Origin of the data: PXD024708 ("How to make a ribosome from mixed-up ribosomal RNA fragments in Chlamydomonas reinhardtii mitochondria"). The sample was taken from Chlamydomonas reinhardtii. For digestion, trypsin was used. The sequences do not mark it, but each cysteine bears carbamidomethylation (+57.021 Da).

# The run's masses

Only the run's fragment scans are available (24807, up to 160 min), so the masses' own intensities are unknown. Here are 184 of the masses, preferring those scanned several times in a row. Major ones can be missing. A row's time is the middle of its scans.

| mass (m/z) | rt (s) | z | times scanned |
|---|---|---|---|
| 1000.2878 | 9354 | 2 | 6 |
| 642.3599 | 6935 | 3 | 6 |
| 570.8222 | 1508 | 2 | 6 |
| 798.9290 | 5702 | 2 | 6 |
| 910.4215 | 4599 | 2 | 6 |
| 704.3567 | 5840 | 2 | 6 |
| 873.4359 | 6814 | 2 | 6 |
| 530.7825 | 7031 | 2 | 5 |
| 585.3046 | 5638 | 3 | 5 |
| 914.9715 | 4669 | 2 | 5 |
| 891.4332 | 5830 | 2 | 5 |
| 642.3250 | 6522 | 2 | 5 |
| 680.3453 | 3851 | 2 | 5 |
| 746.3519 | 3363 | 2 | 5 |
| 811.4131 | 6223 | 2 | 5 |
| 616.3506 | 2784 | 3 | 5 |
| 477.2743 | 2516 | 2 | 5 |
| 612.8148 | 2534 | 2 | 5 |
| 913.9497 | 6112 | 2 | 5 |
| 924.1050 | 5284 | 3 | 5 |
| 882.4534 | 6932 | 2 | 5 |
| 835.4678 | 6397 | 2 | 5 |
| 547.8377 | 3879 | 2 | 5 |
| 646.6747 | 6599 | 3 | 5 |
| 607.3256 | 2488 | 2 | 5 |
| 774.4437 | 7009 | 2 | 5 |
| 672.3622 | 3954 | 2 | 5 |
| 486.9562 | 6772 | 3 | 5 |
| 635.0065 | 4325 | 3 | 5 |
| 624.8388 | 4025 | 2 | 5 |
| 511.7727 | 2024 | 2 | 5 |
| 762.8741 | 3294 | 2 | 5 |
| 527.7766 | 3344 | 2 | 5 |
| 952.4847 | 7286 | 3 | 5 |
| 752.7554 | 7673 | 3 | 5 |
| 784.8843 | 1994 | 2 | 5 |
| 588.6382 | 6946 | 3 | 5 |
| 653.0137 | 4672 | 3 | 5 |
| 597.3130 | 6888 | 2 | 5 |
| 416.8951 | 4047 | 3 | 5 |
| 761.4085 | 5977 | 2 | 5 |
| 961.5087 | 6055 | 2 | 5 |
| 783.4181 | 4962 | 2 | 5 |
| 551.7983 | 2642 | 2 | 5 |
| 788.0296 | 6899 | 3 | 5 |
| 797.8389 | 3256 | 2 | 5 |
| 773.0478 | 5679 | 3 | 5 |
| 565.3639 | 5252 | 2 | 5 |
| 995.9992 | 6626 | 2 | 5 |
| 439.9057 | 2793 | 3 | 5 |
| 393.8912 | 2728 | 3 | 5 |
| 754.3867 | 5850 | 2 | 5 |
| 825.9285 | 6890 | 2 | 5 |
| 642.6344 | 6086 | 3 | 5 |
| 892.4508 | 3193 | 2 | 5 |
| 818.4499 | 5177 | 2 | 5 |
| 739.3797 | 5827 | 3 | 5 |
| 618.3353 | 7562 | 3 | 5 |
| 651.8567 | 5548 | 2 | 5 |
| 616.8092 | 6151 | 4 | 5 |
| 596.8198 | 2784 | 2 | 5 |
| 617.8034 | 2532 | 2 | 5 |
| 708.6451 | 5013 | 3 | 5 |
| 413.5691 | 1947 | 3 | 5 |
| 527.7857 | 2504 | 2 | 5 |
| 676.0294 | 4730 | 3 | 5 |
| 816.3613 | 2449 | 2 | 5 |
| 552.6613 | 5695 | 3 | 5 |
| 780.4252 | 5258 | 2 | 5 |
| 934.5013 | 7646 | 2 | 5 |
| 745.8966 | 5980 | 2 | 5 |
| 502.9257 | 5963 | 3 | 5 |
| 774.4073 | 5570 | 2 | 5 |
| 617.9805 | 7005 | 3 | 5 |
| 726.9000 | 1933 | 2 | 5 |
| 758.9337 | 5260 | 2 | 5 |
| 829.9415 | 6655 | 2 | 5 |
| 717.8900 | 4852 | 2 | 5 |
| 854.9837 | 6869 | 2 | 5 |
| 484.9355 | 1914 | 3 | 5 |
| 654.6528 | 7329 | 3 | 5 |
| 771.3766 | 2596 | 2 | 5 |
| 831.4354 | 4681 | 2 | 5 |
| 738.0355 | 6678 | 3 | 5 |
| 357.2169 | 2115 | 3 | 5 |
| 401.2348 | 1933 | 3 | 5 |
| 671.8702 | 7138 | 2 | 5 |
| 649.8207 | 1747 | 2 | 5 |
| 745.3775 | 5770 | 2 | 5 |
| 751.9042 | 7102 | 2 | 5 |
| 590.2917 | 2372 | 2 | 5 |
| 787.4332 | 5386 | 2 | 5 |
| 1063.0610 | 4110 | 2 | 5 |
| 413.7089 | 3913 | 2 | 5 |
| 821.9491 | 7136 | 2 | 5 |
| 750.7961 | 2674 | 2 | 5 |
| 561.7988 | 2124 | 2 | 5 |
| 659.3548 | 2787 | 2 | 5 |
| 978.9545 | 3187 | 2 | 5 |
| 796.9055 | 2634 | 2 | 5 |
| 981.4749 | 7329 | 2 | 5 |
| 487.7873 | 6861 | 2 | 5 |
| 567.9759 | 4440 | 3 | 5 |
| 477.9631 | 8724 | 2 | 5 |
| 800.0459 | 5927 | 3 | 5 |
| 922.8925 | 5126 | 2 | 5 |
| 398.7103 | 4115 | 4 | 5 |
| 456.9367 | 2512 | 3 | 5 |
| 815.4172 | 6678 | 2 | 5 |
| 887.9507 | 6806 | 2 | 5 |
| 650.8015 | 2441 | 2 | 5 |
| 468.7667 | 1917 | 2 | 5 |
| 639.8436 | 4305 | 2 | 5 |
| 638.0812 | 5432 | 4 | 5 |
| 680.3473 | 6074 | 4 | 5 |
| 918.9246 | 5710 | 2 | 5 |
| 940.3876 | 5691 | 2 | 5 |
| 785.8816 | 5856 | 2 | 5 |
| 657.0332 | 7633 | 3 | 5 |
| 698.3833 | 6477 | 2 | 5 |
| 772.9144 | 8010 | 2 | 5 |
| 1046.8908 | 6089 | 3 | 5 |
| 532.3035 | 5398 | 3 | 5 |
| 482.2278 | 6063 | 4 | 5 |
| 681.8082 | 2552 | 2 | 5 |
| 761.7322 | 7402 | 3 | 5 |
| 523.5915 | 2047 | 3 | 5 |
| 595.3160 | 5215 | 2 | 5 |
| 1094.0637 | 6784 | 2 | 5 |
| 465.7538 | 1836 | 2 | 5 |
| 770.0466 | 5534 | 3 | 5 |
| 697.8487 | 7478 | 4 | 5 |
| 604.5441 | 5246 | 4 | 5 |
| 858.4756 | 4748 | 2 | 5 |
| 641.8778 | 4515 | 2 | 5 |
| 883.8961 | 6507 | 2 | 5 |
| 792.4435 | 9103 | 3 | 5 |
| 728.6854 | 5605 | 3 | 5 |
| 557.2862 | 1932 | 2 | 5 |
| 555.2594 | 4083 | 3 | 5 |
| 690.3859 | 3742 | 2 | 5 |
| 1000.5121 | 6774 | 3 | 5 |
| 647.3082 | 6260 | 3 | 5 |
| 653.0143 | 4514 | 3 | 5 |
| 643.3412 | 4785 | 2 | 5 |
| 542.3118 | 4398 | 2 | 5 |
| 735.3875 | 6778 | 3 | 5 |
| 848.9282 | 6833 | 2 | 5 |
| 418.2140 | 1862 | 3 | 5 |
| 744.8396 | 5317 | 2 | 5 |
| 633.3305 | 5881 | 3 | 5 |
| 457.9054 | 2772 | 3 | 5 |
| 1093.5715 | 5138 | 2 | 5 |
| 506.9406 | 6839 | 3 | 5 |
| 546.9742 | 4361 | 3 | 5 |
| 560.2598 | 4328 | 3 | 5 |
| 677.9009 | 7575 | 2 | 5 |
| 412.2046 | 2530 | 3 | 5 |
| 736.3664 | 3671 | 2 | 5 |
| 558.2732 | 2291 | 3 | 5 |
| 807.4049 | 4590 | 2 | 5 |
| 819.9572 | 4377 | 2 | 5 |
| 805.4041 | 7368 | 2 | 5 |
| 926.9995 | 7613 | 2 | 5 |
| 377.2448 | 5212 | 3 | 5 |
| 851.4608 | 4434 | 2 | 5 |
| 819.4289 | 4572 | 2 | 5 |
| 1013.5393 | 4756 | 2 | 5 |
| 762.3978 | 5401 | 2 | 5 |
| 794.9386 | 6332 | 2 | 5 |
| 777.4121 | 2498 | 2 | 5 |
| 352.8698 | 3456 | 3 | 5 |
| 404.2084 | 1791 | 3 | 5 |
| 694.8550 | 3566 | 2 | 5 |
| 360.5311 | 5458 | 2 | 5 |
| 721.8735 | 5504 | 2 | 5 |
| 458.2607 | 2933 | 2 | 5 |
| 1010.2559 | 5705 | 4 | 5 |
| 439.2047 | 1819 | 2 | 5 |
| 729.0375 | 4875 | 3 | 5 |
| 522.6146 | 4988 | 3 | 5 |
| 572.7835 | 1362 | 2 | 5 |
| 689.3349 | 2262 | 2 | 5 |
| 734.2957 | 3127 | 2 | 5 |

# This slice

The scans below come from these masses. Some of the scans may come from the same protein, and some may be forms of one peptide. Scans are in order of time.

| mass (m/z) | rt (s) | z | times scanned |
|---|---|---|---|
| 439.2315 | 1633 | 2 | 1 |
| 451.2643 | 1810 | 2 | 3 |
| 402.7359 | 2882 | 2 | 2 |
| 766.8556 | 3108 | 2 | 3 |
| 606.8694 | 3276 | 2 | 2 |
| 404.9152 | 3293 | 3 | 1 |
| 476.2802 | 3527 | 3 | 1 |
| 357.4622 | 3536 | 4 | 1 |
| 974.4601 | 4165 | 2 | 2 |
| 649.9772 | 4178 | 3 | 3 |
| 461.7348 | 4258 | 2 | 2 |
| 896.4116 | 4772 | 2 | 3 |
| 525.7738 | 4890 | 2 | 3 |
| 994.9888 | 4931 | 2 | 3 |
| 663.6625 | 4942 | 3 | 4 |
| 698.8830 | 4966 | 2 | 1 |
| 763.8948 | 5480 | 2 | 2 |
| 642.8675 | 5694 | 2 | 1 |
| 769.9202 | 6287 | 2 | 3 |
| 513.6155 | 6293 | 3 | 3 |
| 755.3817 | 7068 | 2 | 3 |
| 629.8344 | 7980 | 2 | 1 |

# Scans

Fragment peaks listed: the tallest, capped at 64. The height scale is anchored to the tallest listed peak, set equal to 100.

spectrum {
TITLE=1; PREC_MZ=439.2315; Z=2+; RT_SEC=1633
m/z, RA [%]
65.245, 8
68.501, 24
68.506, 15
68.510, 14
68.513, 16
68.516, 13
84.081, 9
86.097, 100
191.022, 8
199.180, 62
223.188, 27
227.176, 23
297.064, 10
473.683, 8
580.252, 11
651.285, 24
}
Putative peptide: LIATGSCR (90%)
Protein: Pherophorin domain-containing protein (CHLRE_02g077550v5, A8IA98)
Identified fragments: imm L/I 86.097; a2 199.180; y6 651.285; b2 227.176; y5 580.252

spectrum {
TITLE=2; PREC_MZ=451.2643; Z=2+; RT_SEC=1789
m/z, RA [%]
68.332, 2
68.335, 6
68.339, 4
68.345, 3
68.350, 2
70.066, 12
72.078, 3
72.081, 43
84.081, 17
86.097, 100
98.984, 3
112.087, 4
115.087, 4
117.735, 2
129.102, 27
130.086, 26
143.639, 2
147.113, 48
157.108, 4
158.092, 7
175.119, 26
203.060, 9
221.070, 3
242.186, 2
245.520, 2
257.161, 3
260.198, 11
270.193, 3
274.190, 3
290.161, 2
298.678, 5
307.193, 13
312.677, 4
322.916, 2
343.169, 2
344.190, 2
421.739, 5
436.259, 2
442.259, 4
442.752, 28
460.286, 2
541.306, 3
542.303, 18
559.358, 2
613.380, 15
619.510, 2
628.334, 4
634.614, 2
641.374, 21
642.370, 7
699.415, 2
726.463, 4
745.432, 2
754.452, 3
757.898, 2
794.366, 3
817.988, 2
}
Putative peptide: RGEVVSVR (99%)
Protein: Large ribosomal subunit protein bL9c (CHLRE_06g307950v5, A0A2K3DRF9)
Identified fragments: imm V 72.081; prec-NH3^2 442.752; y1 175.119; y1-NH3 158.092; y1-H2O 157.108; imm R-NH3 112.087; prec-H2O^2 442.259; b6 628.334; b5 541.306; y2-NH3 257.161; y2 274.190; b3 343.169; y3-NH3 344.190; y5 559.358; y4 460.286; y7 745.432

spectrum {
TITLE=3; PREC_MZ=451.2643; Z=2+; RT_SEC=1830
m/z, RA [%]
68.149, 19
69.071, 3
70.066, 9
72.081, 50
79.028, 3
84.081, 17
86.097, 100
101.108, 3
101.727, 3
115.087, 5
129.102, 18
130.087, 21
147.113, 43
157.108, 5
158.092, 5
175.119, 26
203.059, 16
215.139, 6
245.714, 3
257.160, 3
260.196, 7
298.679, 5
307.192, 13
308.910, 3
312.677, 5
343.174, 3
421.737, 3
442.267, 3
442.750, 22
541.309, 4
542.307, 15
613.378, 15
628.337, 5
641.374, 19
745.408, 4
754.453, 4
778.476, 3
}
Same precursor as scan 2. Shared peaks include scan 2's b3, b5, b6 and y1.
Putative peptide: RGEVVSVR (98%)
Protein: Large ribosomal subunit protein bL9c (CHLRE_06g307950v5, A0A2K3DRF9)
Identified fragments: imm V 72.081; y1 175.119; prec-NH3^2 442.750; y1-NH3 158.092; y1-H2O 157.108; b6 628.337; b5 541.309; y7 745.408; b3 343.174; y2-NH3 257.160; prec-H2O^2 442.267

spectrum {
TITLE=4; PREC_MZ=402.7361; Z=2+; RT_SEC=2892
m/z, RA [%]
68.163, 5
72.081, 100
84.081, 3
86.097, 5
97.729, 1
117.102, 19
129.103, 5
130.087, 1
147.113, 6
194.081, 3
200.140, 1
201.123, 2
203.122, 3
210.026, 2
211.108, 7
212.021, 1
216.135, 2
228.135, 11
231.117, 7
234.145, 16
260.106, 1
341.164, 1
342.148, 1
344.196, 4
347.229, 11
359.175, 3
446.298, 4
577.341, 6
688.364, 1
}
Putative peptide: VQMVLSK (99%)
Protein: Uncharacterized protein (CHLRE_08g359750v5, A8JGF8)
Identified fragments: imm V 72.081; y2 234.145; b2 228.135; y3 347.229; b2-NH3 211.108; int(MV) 231.117; y5 577.341; y1 147.113; y1-H2O 129.103; imm L/I 86.097; y6-H2O^2 344.196; y4 446.298; int(MV-CO) 203.122; b3 359.175; imm K-NH3 84.081; y2-H2O 216.135; int(LS) 201.123; y1-NH3 130.087; a2 200.140; b3-H2O 341.164; b3-NH3 342.148; y6-NH3 688.364; int(QM) 260.106

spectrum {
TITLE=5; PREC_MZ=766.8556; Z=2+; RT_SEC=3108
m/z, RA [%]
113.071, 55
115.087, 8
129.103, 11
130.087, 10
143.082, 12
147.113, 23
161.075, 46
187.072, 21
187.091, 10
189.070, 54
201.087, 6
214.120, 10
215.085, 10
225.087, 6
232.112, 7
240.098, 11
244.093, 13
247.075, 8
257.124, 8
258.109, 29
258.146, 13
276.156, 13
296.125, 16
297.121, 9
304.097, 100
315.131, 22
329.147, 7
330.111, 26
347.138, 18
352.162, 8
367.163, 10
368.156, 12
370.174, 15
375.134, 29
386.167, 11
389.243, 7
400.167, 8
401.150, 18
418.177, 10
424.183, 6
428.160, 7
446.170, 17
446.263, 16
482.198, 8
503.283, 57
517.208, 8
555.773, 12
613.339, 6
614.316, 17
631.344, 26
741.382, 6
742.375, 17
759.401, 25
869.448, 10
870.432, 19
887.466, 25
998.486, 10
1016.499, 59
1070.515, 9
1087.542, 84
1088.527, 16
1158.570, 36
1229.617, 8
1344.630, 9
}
Putative peptide: GMDAAAEQQQGGLEK (99%)
Protein: Large ribosomal subunit protein bL9c (CHLRE_06g307950v5, A0A2K3DRF9)
Identified fragments: b3 304.097; y10 1087.542; y9 1016.499; y5 503.283; b2 189.070; a2 161.075; y11 1158.570; int(EQ) 258.109; b4 375.134; y6 631.344; y7 759.401; y8 887.466; y1 147.113; int(DA) 187.072; y8-NH3 870.432; a4 347.138; b5 446.170; y6-NH3 614.316; y7-NH3 742.375; y4 446.263; y2-H2O 258.146; y2 276.156; int(EQQ-H2O) 368.156; int(AA) 143.082; int(EQQ) 386.167; int(EQ-H2O) 240.098; y1-H2O 129.103; y9-H2O 998.486; y1-NH3 130.087; int(AAA) 214.120; a5 418.177; y8-H2O 869.448; y10-NH3 1070.515; y13 1344.630; b6 517.208; int(AA-CO) 115.087; int(MD) 247.075; int(QQ) 257.124; y12 1229.617; b5-H2O 428.160; int(AEQ) 329.147; y3 389.243; y7-H2O 741.382; y6-H2O 613.339; int(AE) 201.087

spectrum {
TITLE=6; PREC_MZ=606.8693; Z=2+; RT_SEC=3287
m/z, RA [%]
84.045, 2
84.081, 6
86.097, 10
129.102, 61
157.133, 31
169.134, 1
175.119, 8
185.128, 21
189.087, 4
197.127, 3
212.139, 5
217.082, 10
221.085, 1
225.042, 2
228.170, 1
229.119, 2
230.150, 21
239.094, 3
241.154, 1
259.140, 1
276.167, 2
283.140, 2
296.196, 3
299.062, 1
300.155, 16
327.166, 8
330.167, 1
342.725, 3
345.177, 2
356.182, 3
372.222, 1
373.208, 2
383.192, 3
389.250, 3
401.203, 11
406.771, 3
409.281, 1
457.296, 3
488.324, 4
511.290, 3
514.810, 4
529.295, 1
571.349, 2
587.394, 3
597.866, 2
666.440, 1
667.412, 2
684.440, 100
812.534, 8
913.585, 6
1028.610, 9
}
Putative peptide: ALDTKPVVITR (99%)
Protein: Large ribosomal subunit protein bL9c (CHLRE_06g307950v5, A0A2K3DRF9)
Identified fragments: y6 684.440; a2 157.133; b2 185.128; int(TK) 230.150; b3 300.155; b4 401.203; int(DT) 217.082; imm L/I 86.097; y9 1028.610; y1 175.119; y7 812.534; int(DTK-H2O) 327.166; imm K-NH3 84.081; y8 913.585; int(TK-H2O) 212.139; y9^2 514.810; int(DT-CO) 189.087; y4 488.324; y7^2 406.771; y6^2 342.725; int(PV) 197.127; int(PVV) 296.196; y8^2 457.296; y5 587.394; b5-H2O 511.290; b4-H2O 383.192; y3 389.250; int(DTK) 345.177; int(LD) 229.119; y6-NH3 667.412; y2 276.167; y10^2 571.349; prec-H2O^2 597.866; a4 373.208; y2-NH3 259.140; int(PV-CO) 169.134; int(PVVI) 409.281; int(LDT) 330.167; y3-NH3 372.222; b5 529.295

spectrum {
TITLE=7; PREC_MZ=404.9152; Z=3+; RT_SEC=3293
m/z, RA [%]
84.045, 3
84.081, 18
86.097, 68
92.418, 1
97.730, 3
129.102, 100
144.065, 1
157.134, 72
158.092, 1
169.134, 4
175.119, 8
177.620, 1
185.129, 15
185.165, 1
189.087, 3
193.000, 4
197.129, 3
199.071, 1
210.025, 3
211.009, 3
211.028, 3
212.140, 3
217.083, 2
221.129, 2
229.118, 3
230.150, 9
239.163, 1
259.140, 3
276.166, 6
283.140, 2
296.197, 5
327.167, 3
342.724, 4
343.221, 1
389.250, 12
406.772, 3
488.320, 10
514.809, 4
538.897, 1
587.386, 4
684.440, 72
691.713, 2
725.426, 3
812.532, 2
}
The same neutral mass as scan 6, at another charge and at about the same time. Shared peaks include that scan's y3, y4, y5, y6, y6^2, y7, y7^2 and y9^2.
Putative peptide: ALDTKPVVITR (99%)
Protein: Large ribosomal subunit protein bL9c (CHLRE_06g307950v5, A0A2K3DRF9)
Identified fragments: a2 157.134; y6 684.440; imm L/I 86.097; imm K-NH3 84.081; b2 185.129; y3 389.250; y4 488.320; int(TK) 230.150; y1 175.119; y2 276.166; int(PVV) 296.197; y6^2 342.724; int(PV-CO) 169.134; y9^2 514.809; y5 587.386; int(PV) 197.129; int(DT-CO) 189.087; int(TK-H2O) 212.140; y7^2 406.772; y2-NH3 259.140; int(LD) 229.118; b7 725.426; int(DT) 217.083; y7 812.532; y1-NH3 158.092; int(DT-H2O) 199.071

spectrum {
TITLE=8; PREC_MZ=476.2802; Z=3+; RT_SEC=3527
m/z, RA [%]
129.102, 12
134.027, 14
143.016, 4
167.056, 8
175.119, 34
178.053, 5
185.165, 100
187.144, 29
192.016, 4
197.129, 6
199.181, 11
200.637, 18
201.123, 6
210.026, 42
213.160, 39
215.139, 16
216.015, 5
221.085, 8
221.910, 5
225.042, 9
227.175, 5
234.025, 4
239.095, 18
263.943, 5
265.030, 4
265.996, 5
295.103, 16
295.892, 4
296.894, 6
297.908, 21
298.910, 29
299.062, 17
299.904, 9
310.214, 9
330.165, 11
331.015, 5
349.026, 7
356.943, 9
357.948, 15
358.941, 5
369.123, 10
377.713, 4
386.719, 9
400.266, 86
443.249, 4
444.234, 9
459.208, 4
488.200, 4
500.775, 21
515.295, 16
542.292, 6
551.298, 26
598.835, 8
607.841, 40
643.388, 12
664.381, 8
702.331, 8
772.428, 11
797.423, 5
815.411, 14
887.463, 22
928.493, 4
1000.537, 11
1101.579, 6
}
Putative peptide: VLLTLDEKDPKR (99%)
Protein: Uncharacterized protein (CHLRE_08g359750v5, A8JGF8)
Identified fragments: a2 185.165; y3 400.266; y10^2 607.841; b2 213.160; y1 175.119; int(LT-CO) 187.144; y9^2 551.298; y7 887.463; y8^2 500.775; y3^2 200.637; int(LT) 215.139; y4 515.295; y5 643.388; int(LL-CO) 199.181; y8 1000.537; int(TLD) 330.165; y6 772.428; y7^2 444.234; y6^2 386.719; y11^2 664.381; y10-H2O^2 598.835; int(LT-H2O) 197.129; y9 1101.579; y9-H2O^2 542.292; int(LL) 227.175; int(TLDE) 459.208; y6-H2O^2 377.713; int(DEKD) 488.200; int(LTLD) 443.249

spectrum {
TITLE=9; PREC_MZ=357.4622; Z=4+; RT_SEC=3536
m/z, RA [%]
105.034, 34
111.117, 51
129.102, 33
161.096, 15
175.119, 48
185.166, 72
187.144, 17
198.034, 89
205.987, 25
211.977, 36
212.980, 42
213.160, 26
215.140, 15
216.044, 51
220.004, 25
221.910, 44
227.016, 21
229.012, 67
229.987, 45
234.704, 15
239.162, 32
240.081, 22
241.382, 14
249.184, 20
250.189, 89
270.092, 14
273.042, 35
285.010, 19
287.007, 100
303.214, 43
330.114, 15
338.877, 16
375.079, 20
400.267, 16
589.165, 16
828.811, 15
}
Same neutral mass as scan 8, at another charge and at about the same time. Shared peaks include that scan's b2, y1 and y3.
Putative peptide: VLLTLDEKDPKR (90%)
Protein: Uncharacterized protein (CHLRE_08g359750v5, A8JGF8)
Identified fragments: a2 185.166; y1 175.119; y2 303.214; b2 213.160; y3 400.267

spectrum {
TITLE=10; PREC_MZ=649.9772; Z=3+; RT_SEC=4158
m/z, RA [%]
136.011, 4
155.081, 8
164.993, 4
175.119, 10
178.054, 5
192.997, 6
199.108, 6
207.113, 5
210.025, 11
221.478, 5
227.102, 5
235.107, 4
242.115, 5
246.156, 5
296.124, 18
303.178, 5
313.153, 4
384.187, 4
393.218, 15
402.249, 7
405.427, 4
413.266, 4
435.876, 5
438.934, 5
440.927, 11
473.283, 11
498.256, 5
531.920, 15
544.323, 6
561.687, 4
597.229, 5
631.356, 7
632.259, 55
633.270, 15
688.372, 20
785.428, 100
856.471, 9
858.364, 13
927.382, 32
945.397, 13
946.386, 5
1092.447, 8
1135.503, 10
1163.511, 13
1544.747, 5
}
Putative peptide: RASDSDPESFAPGSAAVGAR (99%)
Protein: Large ribosomal subunit protein bL9c (CHLRE_06g307950v5, A0A2K3DRF9)
Identified fragments: y9 785.428; b6 632.259; b9-H2O 927.382; y8 688.372; y9^2 393.218; b11 1163.511; b9 945.397; b8 858.364; y5 473.283; y1 175.119; a11 1135.503; y10 856.471; b10 1092.447; int(PG) 155.081; y7 631.356; y4 402.249; int(PE-CO) 199.108; y6 544.323; y3 303.178; int(SF-CO) 207.113; int(PE) 227.102; y2 246.156; int(PGS) 242.115; int(APGS) 313.153; int(PGSAA) 384.187; int(SF) 235.107

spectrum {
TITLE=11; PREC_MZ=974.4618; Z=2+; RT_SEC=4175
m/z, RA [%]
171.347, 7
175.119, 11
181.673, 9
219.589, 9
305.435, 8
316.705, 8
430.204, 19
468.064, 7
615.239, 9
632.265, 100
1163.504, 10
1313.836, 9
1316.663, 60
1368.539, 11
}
Same neutral mass as scan 10, in a different charge state and at about the same time. Shared peaks include scan 10's b6, b11 and y1.
Putative peptide: RASDSDPESFAPGSAAVGAR (60%)
Protein: Large ribosomal subunit protein bL9c (CHLRE_06g307950v5, A0A2K3DRF9), if the peptide is right
Identified fragments: b6 632.265; y14 1316.663; b4 430.204; y1 175.119; b11 1163.504; b6-NH3 615.239

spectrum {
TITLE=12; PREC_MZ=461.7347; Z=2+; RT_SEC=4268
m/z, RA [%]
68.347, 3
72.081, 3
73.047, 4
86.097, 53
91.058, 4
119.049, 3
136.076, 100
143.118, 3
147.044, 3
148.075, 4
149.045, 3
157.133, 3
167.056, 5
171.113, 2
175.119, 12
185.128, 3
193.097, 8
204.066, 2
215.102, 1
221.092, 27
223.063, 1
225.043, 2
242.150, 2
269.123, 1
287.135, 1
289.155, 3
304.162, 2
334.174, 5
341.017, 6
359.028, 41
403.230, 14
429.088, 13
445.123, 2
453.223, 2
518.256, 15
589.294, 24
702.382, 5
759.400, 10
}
Putative peptide: YGLADVER (99%)
Protein: Large ribosomal subunit protein bL9c (CHLRE_06g307950v5, A0A2K3DRF9)
Identified fragments: imm Y 136.076; imm L/I 86.097; b2 221.092; y5 589.294; y4 518.256; y3 403.230; y1 175.119; y7 759.400; a2 193.097; y6 702.382; b3 334.174; int(LA) 185.128; int(LA-CO) 157.133; int(GL-CO) 143.118; imm V 72.081; y2 304.162; prec-NH3^2 453.223; int(GL) 171.113; int(GLA) 242.150; int(DV) 215.102; y2-NH3 287.135

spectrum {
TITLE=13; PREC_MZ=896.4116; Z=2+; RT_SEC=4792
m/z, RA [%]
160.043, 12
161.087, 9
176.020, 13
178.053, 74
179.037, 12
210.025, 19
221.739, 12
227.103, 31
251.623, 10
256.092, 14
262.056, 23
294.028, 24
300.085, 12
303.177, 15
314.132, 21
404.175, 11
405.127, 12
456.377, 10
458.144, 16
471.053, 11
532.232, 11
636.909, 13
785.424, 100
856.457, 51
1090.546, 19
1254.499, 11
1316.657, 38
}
Relative to scan 10, this peptide measures about 156.10 Da lighter. Recurring here: scan 10's y3, y9 and y10.
Putative peptide: ASDSDPESFAPGSAAVGAR (90%)
Protein: Large ribosomal subunit protein bL9c (CHLRE_06g307950v5, A0A2K3DRF9)
Identified fragments: y9 785.424; y10 856.457; y14 1316.657; int(PE) 227.103; int(PES) 314.132; y3 303.177; b3-H2O 256.092; int(SDSD) 405.127

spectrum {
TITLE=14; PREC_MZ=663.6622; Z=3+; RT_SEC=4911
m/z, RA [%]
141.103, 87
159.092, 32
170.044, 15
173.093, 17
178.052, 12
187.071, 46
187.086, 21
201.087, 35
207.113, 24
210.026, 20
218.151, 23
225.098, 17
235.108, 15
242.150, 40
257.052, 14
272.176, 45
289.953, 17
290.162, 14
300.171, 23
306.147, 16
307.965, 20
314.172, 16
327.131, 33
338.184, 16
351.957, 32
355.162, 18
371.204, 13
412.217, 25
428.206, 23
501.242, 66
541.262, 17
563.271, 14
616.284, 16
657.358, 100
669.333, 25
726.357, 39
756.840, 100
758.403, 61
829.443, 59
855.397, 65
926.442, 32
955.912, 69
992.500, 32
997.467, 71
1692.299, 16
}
Putative peptide: HSLYPAGEAAYATPDNIAK (99%)
Protein: Large ribosomal subunit protein bL9c (CHLRE_06g307950v5, A0A2K3DRF9)
Identified fragments: y6 657.358; b10 997.467; b4 501.242; b8 855.397; y7 758.403; y8 829.443; int(GE) 187.071; b7 726.357; int(EA) 201.087; int(PDN) 327.131; y9 992.500; b9 926.442; b6 669.333; int(AY-CO) 207.113; b8^2 428.206; y2 218.151; int(PAGE) 355.162; b2 225.098; int(AT) 173.093; b12^2 616.284; b3 338.184; int(AAY) 306.147; int(AY) 235.108

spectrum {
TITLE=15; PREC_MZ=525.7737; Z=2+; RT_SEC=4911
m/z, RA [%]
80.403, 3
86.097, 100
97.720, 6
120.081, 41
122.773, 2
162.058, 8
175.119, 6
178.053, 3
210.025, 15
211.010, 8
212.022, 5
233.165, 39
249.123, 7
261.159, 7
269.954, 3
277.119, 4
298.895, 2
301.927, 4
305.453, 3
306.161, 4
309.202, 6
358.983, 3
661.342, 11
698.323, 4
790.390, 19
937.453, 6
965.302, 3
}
Putative peptide: IFEGNALMR (99%)
Protein: Uncharacterized protein (CHLRE_08g359750v5, A8JGF8)
Identified fragments: imm L/I 86.097; imm F 120.081; a2 233.165; y7 790.390; y6 661.342; b2 261.159; int(FE-CO) 249.123; y1 175.119; y8 937.453; y2 306.161; int(FE) 277.119

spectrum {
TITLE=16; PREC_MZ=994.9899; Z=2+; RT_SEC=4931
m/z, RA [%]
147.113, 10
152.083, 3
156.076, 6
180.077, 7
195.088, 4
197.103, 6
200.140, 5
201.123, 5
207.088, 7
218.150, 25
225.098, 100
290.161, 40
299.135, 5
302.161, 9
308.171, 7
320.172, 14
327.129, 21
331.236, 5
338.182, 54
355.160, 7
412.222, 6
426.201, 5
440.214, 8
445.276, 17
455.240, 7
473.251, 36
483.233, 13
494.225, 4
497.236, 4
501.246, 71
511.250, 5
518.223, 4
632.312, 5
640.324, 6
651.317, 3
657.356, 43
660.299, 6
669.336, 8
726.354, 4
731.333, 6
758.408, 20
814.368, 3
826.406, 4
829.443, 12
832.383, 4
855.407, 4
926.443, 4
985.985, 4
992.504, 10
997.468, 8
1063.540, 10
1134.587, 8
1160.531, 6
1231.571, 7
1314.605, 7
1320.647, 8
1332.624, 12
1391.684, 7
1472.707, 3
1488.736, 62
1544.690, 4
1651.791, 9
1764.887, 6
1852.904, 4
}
The same neutral mass as scan 14, in a different charge state and at about the same time. Shared peaks include scan 14's b8, b9, b10, y2, y6, y7, y8 and y9.
Putative peptide: HSLYPAGEAAYATPDNIAK (99%)
Protein: Large ribosomal subunit protein bL9c (CHLRE_06g307950v5, A0A2K3DRF9)
Identified fragments: b2 225.098; b4 501.246; y15 1488.736; b3 338.182; y6 657.356; a4 473.251; y2 218.150; int(PDN) 327.129; y7 758.408; y4 445.276; b3-H2O 320.172; b4-H2O 483.233; b13 1332.624; y8 829.443; y1 147.113; y10 1063.540; y9 992.504; y16 1651.791; y13 1320.647; y11 1134.587; int(PDNI) 440.214; b6 669.336; b10 997.468; b2-H2O 207.088; b12 1231.571; int(PAGE) 355.160; y14 1391.684; b13-H2O 1314.605; y6-NH3 640.324; y17 1764.887; b11 1160.531; a2 197.103; y2-H2O 200.140; int(PAGEA) 426.201; int(PDNIA) 511.250; y12^2 632.312; y3 331.236; y2-NH3 201.123; b15 1544.690; b8 855.407; b7 726.354; b9 926.443; y16^2 826.406; int(PAGEAA) 497.236; prec-H2O^2 985.985; b6-H2O 651.317

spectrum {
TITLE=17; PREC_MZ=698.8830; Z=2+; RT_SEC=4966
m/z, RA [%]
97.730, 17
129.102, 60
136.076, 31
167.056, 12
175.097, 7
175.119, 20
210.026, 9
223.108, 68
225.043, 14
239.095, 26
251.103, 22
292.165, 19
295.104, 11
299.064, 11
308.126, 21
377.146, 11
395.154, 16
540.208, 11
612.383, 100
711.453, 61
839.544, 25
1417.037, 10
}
Putative peptide: SYGSYKVPLNLR (99%)
Protein: Large ribosomal subunit protein bL9c (CHLRE_06g307950v5, A0A2K3DRF9)
Identified fragments: y5 612.383; a2 223.108; y6 711.453; imm Y 136.076; y7 839.544; b2 251.103; b3 308.126; y1 175.119; int(YK) 292.165; b4 395.154; b4-H2O 377.146; b5-H2O 540.208

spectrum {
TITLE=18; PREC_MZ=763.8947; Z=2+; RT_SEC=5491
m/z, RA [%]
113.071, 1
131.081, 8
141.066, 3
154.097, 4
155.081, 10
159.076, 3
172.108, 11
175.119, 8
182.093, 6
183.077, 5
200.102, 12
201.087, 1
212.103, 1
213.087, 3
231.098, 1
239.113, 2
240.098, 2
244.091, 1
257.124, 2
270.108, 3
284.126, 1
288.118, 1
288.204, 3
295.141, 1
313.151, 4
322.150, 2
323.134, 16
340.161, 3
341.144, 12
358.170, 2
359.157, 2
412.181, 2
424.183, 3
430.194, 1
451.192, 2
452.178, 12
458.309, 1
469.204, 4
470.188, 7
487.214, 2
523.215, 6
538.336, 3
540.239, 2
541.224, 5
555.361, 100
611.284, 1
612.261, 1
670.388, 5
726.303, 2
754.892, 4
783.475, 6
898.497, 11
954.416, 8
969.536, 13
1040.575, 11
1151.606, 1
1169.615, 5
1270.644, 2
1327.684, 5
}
Putative peptide: QAGTEAADLDPGLIR (99%)
Protein: Large ribosomal subunit protein bL9c (CHLRE_06g307950v5, A0A2K3DRF9)
Identified fragments: y5 555.361; y9 969.536; b4-NH3 341.144; b2 200.102; a2 172.108; y8 898.497; y10 1040.575; int(PG) 155.081; b10-H2O 954.416; int(GT-CO) 131.081; y1 175.119; b5-NH3 470.188; y7 783.475; b2-H2O 182.093; y13 1327.684; b2-NH3 183.077; y11 1169.615; b6-NH3 541.224; y6 670.388; prec-H2O^2 754.892; b5-H2O 469.204; int(GT-H2O) 141.066; y2 288.204; int(GT) 159.076; y5-NH3 538.336; b4-H2O 340.161; int(DP) 213.087; int(DPG) 270.108; b6-H2O 540.239; b8-H2O 726.303; b3-NH3 240.098; int(AGTE) 359.157; b3 257.124; b3-H2O 239.113; b4 358.170; b5 487.214; b7-H2O 611.284; int(GTE) 288.118; y11-H2O 1151.606; b7-NH3 612.261; int(EA) 201.087; y4 458.309; int(TE) 231.098

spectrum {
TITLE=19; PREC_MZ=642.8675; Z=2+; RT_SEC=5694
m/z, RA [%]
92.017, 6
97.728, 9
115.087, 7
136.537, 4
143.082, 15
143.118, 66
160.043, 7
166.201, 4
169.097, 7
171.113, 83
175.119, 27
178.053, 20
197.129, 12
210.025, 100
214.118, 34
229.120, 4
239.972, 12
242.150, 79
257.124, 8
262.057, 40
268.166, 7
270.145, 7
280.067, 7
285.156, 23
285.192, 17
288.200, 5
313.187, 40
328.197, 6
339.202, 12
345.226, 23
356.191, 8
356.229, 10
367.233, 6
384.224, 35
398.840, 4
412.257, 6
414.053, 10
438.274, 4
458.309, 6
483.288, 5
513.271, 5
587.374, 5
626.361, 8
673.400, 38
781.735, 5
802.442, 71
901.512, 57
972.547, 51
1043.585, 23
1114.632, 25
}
Putative peptide: AVAAAVESQLGIR (99%)
Protein: Large ribosomal subunit protein bL9c (CHLRE_06g307950v5, A0A2K3DRF9)
Identified fragments: b2 171.113; b3 242.150; y7 802.442; a2 143.118; y8 901.512; y9 972.547; b4 313.187; y6 673.400; b5 384.224; int(AAA) 214.118; y1 175.119; y11 1114.632; y3 345.226; y10 1043.585; a4 285.192; int(AA) 143.082; a5 356.229; int(AA-CO) 115.087; y3-NH3 328.197; int(QLGI) 412.257; y4 458.309; b6 483.288; y2 288.200; int(VE) 229.120

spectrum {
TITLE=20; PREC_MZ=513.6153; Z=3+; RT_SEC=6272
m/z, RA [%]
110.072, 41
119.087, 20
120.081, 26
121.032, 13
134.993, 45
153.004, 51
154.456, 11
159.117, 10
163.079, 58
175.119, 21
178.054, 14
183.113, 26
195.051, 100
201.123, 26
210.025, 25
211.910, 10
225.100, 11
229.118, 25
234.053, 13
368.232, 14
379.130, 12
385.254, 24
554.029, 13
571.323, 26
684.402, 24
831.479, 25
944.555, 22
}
Putative peptide: LDAASHLFLGEPIR (99%)
Protein: Large ribosomal subunit protein bL9c (CHLRE_06g307950v5, A0A2K3DRF9)
Identified fragments: imm H 110.072; y5 571.323; imm F 120.081; a2 201.123; b2 229.118; y7 831.479; y6 684.402; y3 385.254; y8 944.555; y1 175.119; y3-NH3 368.232

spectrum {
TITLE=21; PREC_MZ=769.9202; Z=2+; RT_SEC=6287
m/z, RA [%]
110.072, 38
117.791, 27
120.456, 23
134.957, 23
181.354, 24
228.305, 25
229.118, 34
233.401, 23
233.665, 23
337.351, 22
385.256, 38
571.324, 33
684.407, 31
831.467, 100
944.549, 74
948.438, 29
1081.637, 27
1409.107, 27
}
The same neutral mass as scan 20, in a different charge state and at about the same time. Recurring here: that scan's b2, y3, y5, y6, y7 and y8.
Putative peptide: LDAASHLFLGEPIR (90%)
Protein: Large ribosomal subunit protein bL9c (CHLRE_06g307950v5, A0A2K3DRF9)
Identified fragments: y7 831.467; y8 944.549; imm H 110.072; y3 385.256; b2 229.118; y5 571.324; y6 684.407

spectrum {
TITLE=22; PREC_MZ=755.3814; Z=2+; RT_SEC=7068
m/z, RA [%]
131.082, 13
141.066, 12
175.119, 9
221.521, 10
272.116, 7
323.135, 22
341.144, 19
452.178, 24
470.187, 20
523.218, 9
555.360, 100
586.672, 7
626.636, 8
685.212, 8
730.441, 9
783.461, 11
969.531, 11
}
Compared with scan 18, the neutral mass is about 17.03 Da lighter. Recurring here: that scan's y1, y5, y7 and y9. Moved by the same mass: that scan's b4 to 341.144, b5 to 470.187.
Putative peptide: [-17.0265]-QAGTEAADLDPGLIR (90%)
Protein: Large ribosomal subunit protein bL9c (CHLRE_06g307950v5, A0A2K3DRF9)
Identified fragments: y5 555.360; b5-H2O 452.178; b4-H2O 323.135; b5 470.187; b4 341.144; y9 969.531; y7 783.461; b6-H2O 523.218; y1 175.119

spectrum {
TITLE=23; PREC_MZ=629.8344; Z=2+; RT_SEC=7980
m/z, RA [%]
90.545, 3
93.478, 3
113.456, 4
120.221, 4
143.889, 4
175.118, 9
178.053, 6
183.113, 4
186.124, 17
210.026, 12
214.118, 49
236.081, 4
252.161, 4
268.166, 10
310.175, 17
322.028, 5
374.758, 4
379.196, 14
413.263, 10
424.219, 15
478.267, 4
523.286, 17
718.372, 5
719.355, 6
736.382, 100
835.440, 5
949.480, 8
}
Putative peptide: [-17.0265]-QVVNVPSFMVR (90%)
Protein: Uncharacterized protein (CHLRE_08g359750v5, A8JGF8)
Identified fragments: y6 736.382; int(VN) 214.118; b5 523.286; b3 310.175; int(VN-CO) 186.124; b4 424.219; y1 175.118; y8 949.480; y6-NH3 719.355; y6-H2O 718.372; y7 835.440; a2 183.113

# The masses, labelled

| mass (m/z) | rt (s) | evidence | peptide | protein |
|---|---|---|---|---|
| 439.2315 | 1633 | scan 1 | LIATGSCR | Pherophorin domain-containing protein (A8IA98) |
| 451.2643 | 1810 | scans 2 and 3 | RGEVVSVR | Large ribosomal subunit protein bL9c (A0A2K3DRF9) |
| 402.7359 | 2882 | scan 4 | VQMVLSK | Uncharacterized protein (A8JGF8) |
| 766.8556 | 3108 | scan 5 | GMDAAAEQQQGGLEK | Large ribosomal subunit protein bL9c (A0A2K3DRF9) |
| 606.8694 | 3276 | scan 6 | ALDTKPVVITR | Large ribosomal subunit protein bL9c (A0A2K3DRF9) |
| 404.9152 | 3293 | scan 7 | ALDTKPVVITR | Large ribosomal subunit protein bL9c (A0A2K3DRF9) |
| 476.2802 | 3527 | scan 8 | VLLTLDEKDPKR | Uncharacterized protein (A8JGF8) |
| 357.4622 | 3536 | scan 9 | VLLTLDEKDPKR | Uncharacterized protein (A8JGF8) |
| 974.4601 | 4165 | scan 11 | RASDSDPESFAPGSAAVGAR (uncertain) | Large ribosomal subunit protein bL9c (A0A2K3DRF9), if the peptide is right |
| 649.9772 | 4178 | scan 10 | RASDSDPESFAPGSAAVGAR | Large ribosomal subunit protein bL9c (A0A2K3DRF9) |
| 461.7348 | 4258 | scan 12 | YGLADVER | Large ribosomal subunit protein bL9c (A0A2K3DRF9) |
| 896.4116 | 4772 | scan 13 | ASDSDPESFAPGSAAVGAR | Large ribosomal subunit protein bL9c (A0A2K3DRF9) |
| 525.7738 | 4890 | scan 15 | IFEGNALMR | Uncharacterized protein (A8JGF8) |
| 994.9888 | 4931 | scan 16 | HSLYPAGEAAYATPDNIAK | Large ribosomal subunit protein bL9c (A0A2K3DRF9) |
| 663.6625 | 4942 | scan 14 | HSLYPAGEAAYATPDNIAK | Large ribosomal subunit protein bL9c (A0A2K3DRF9) |
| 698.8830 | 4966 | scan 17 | SYGSYKVPLNLR | Large ribosomal subunit protein bL9c (A0A2K3DRF9) |
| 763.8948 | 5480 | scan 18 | QAGTEAADLDPGLIR | Large ribosomal subunit protein bL9c (A0A2K3DRF9) |
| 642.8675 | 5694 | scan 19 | AVAAAVESQLGIR | Large ribosomal subunit protein bL9c (A0A2K3DRF9) |
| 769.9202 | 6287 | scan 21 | LDAASHLFLGEPIR | Large ribosomal subunit protein bL9c (A0A2K3DRF9) |
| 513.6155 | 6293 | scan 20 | LDAASHLFLGEPIR | Large ribosomal subunit protein bL9c (A0A2K3DRF9) |
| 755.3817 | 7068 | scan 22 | [-17.0265]-QAGTEAADLDPGLIR | Large ribosomal subunit protein bL9c (A0A2K3DRF9) |
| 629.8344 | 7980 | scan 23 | [-17.0265]-QVVNVPSFMVR | Uncharacterized protein (A8JGF8) |

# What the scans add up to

- Scans 2, 3, 5, 6, 7, 10, 12, 13, 14, 16, 17, 18, 19, 20, 21 and 22: 11 peptides of Large ribosomal subunit protein bL9c (CHLRE_06g307950v5, A0A2K3DRF9). These scans cover residues 94-108, 121-128, 134-175 and 179-248 of its 304 residues. Scan 11 may belong here too.
- Scans 4, 8, 9, 15 and 23: 4 peptides of Uncharacterized protein (CHLRE_08g359750v5, A8JGF8). These scans cover residues 47-53, 60-80 and 141-151 of its 190 residues.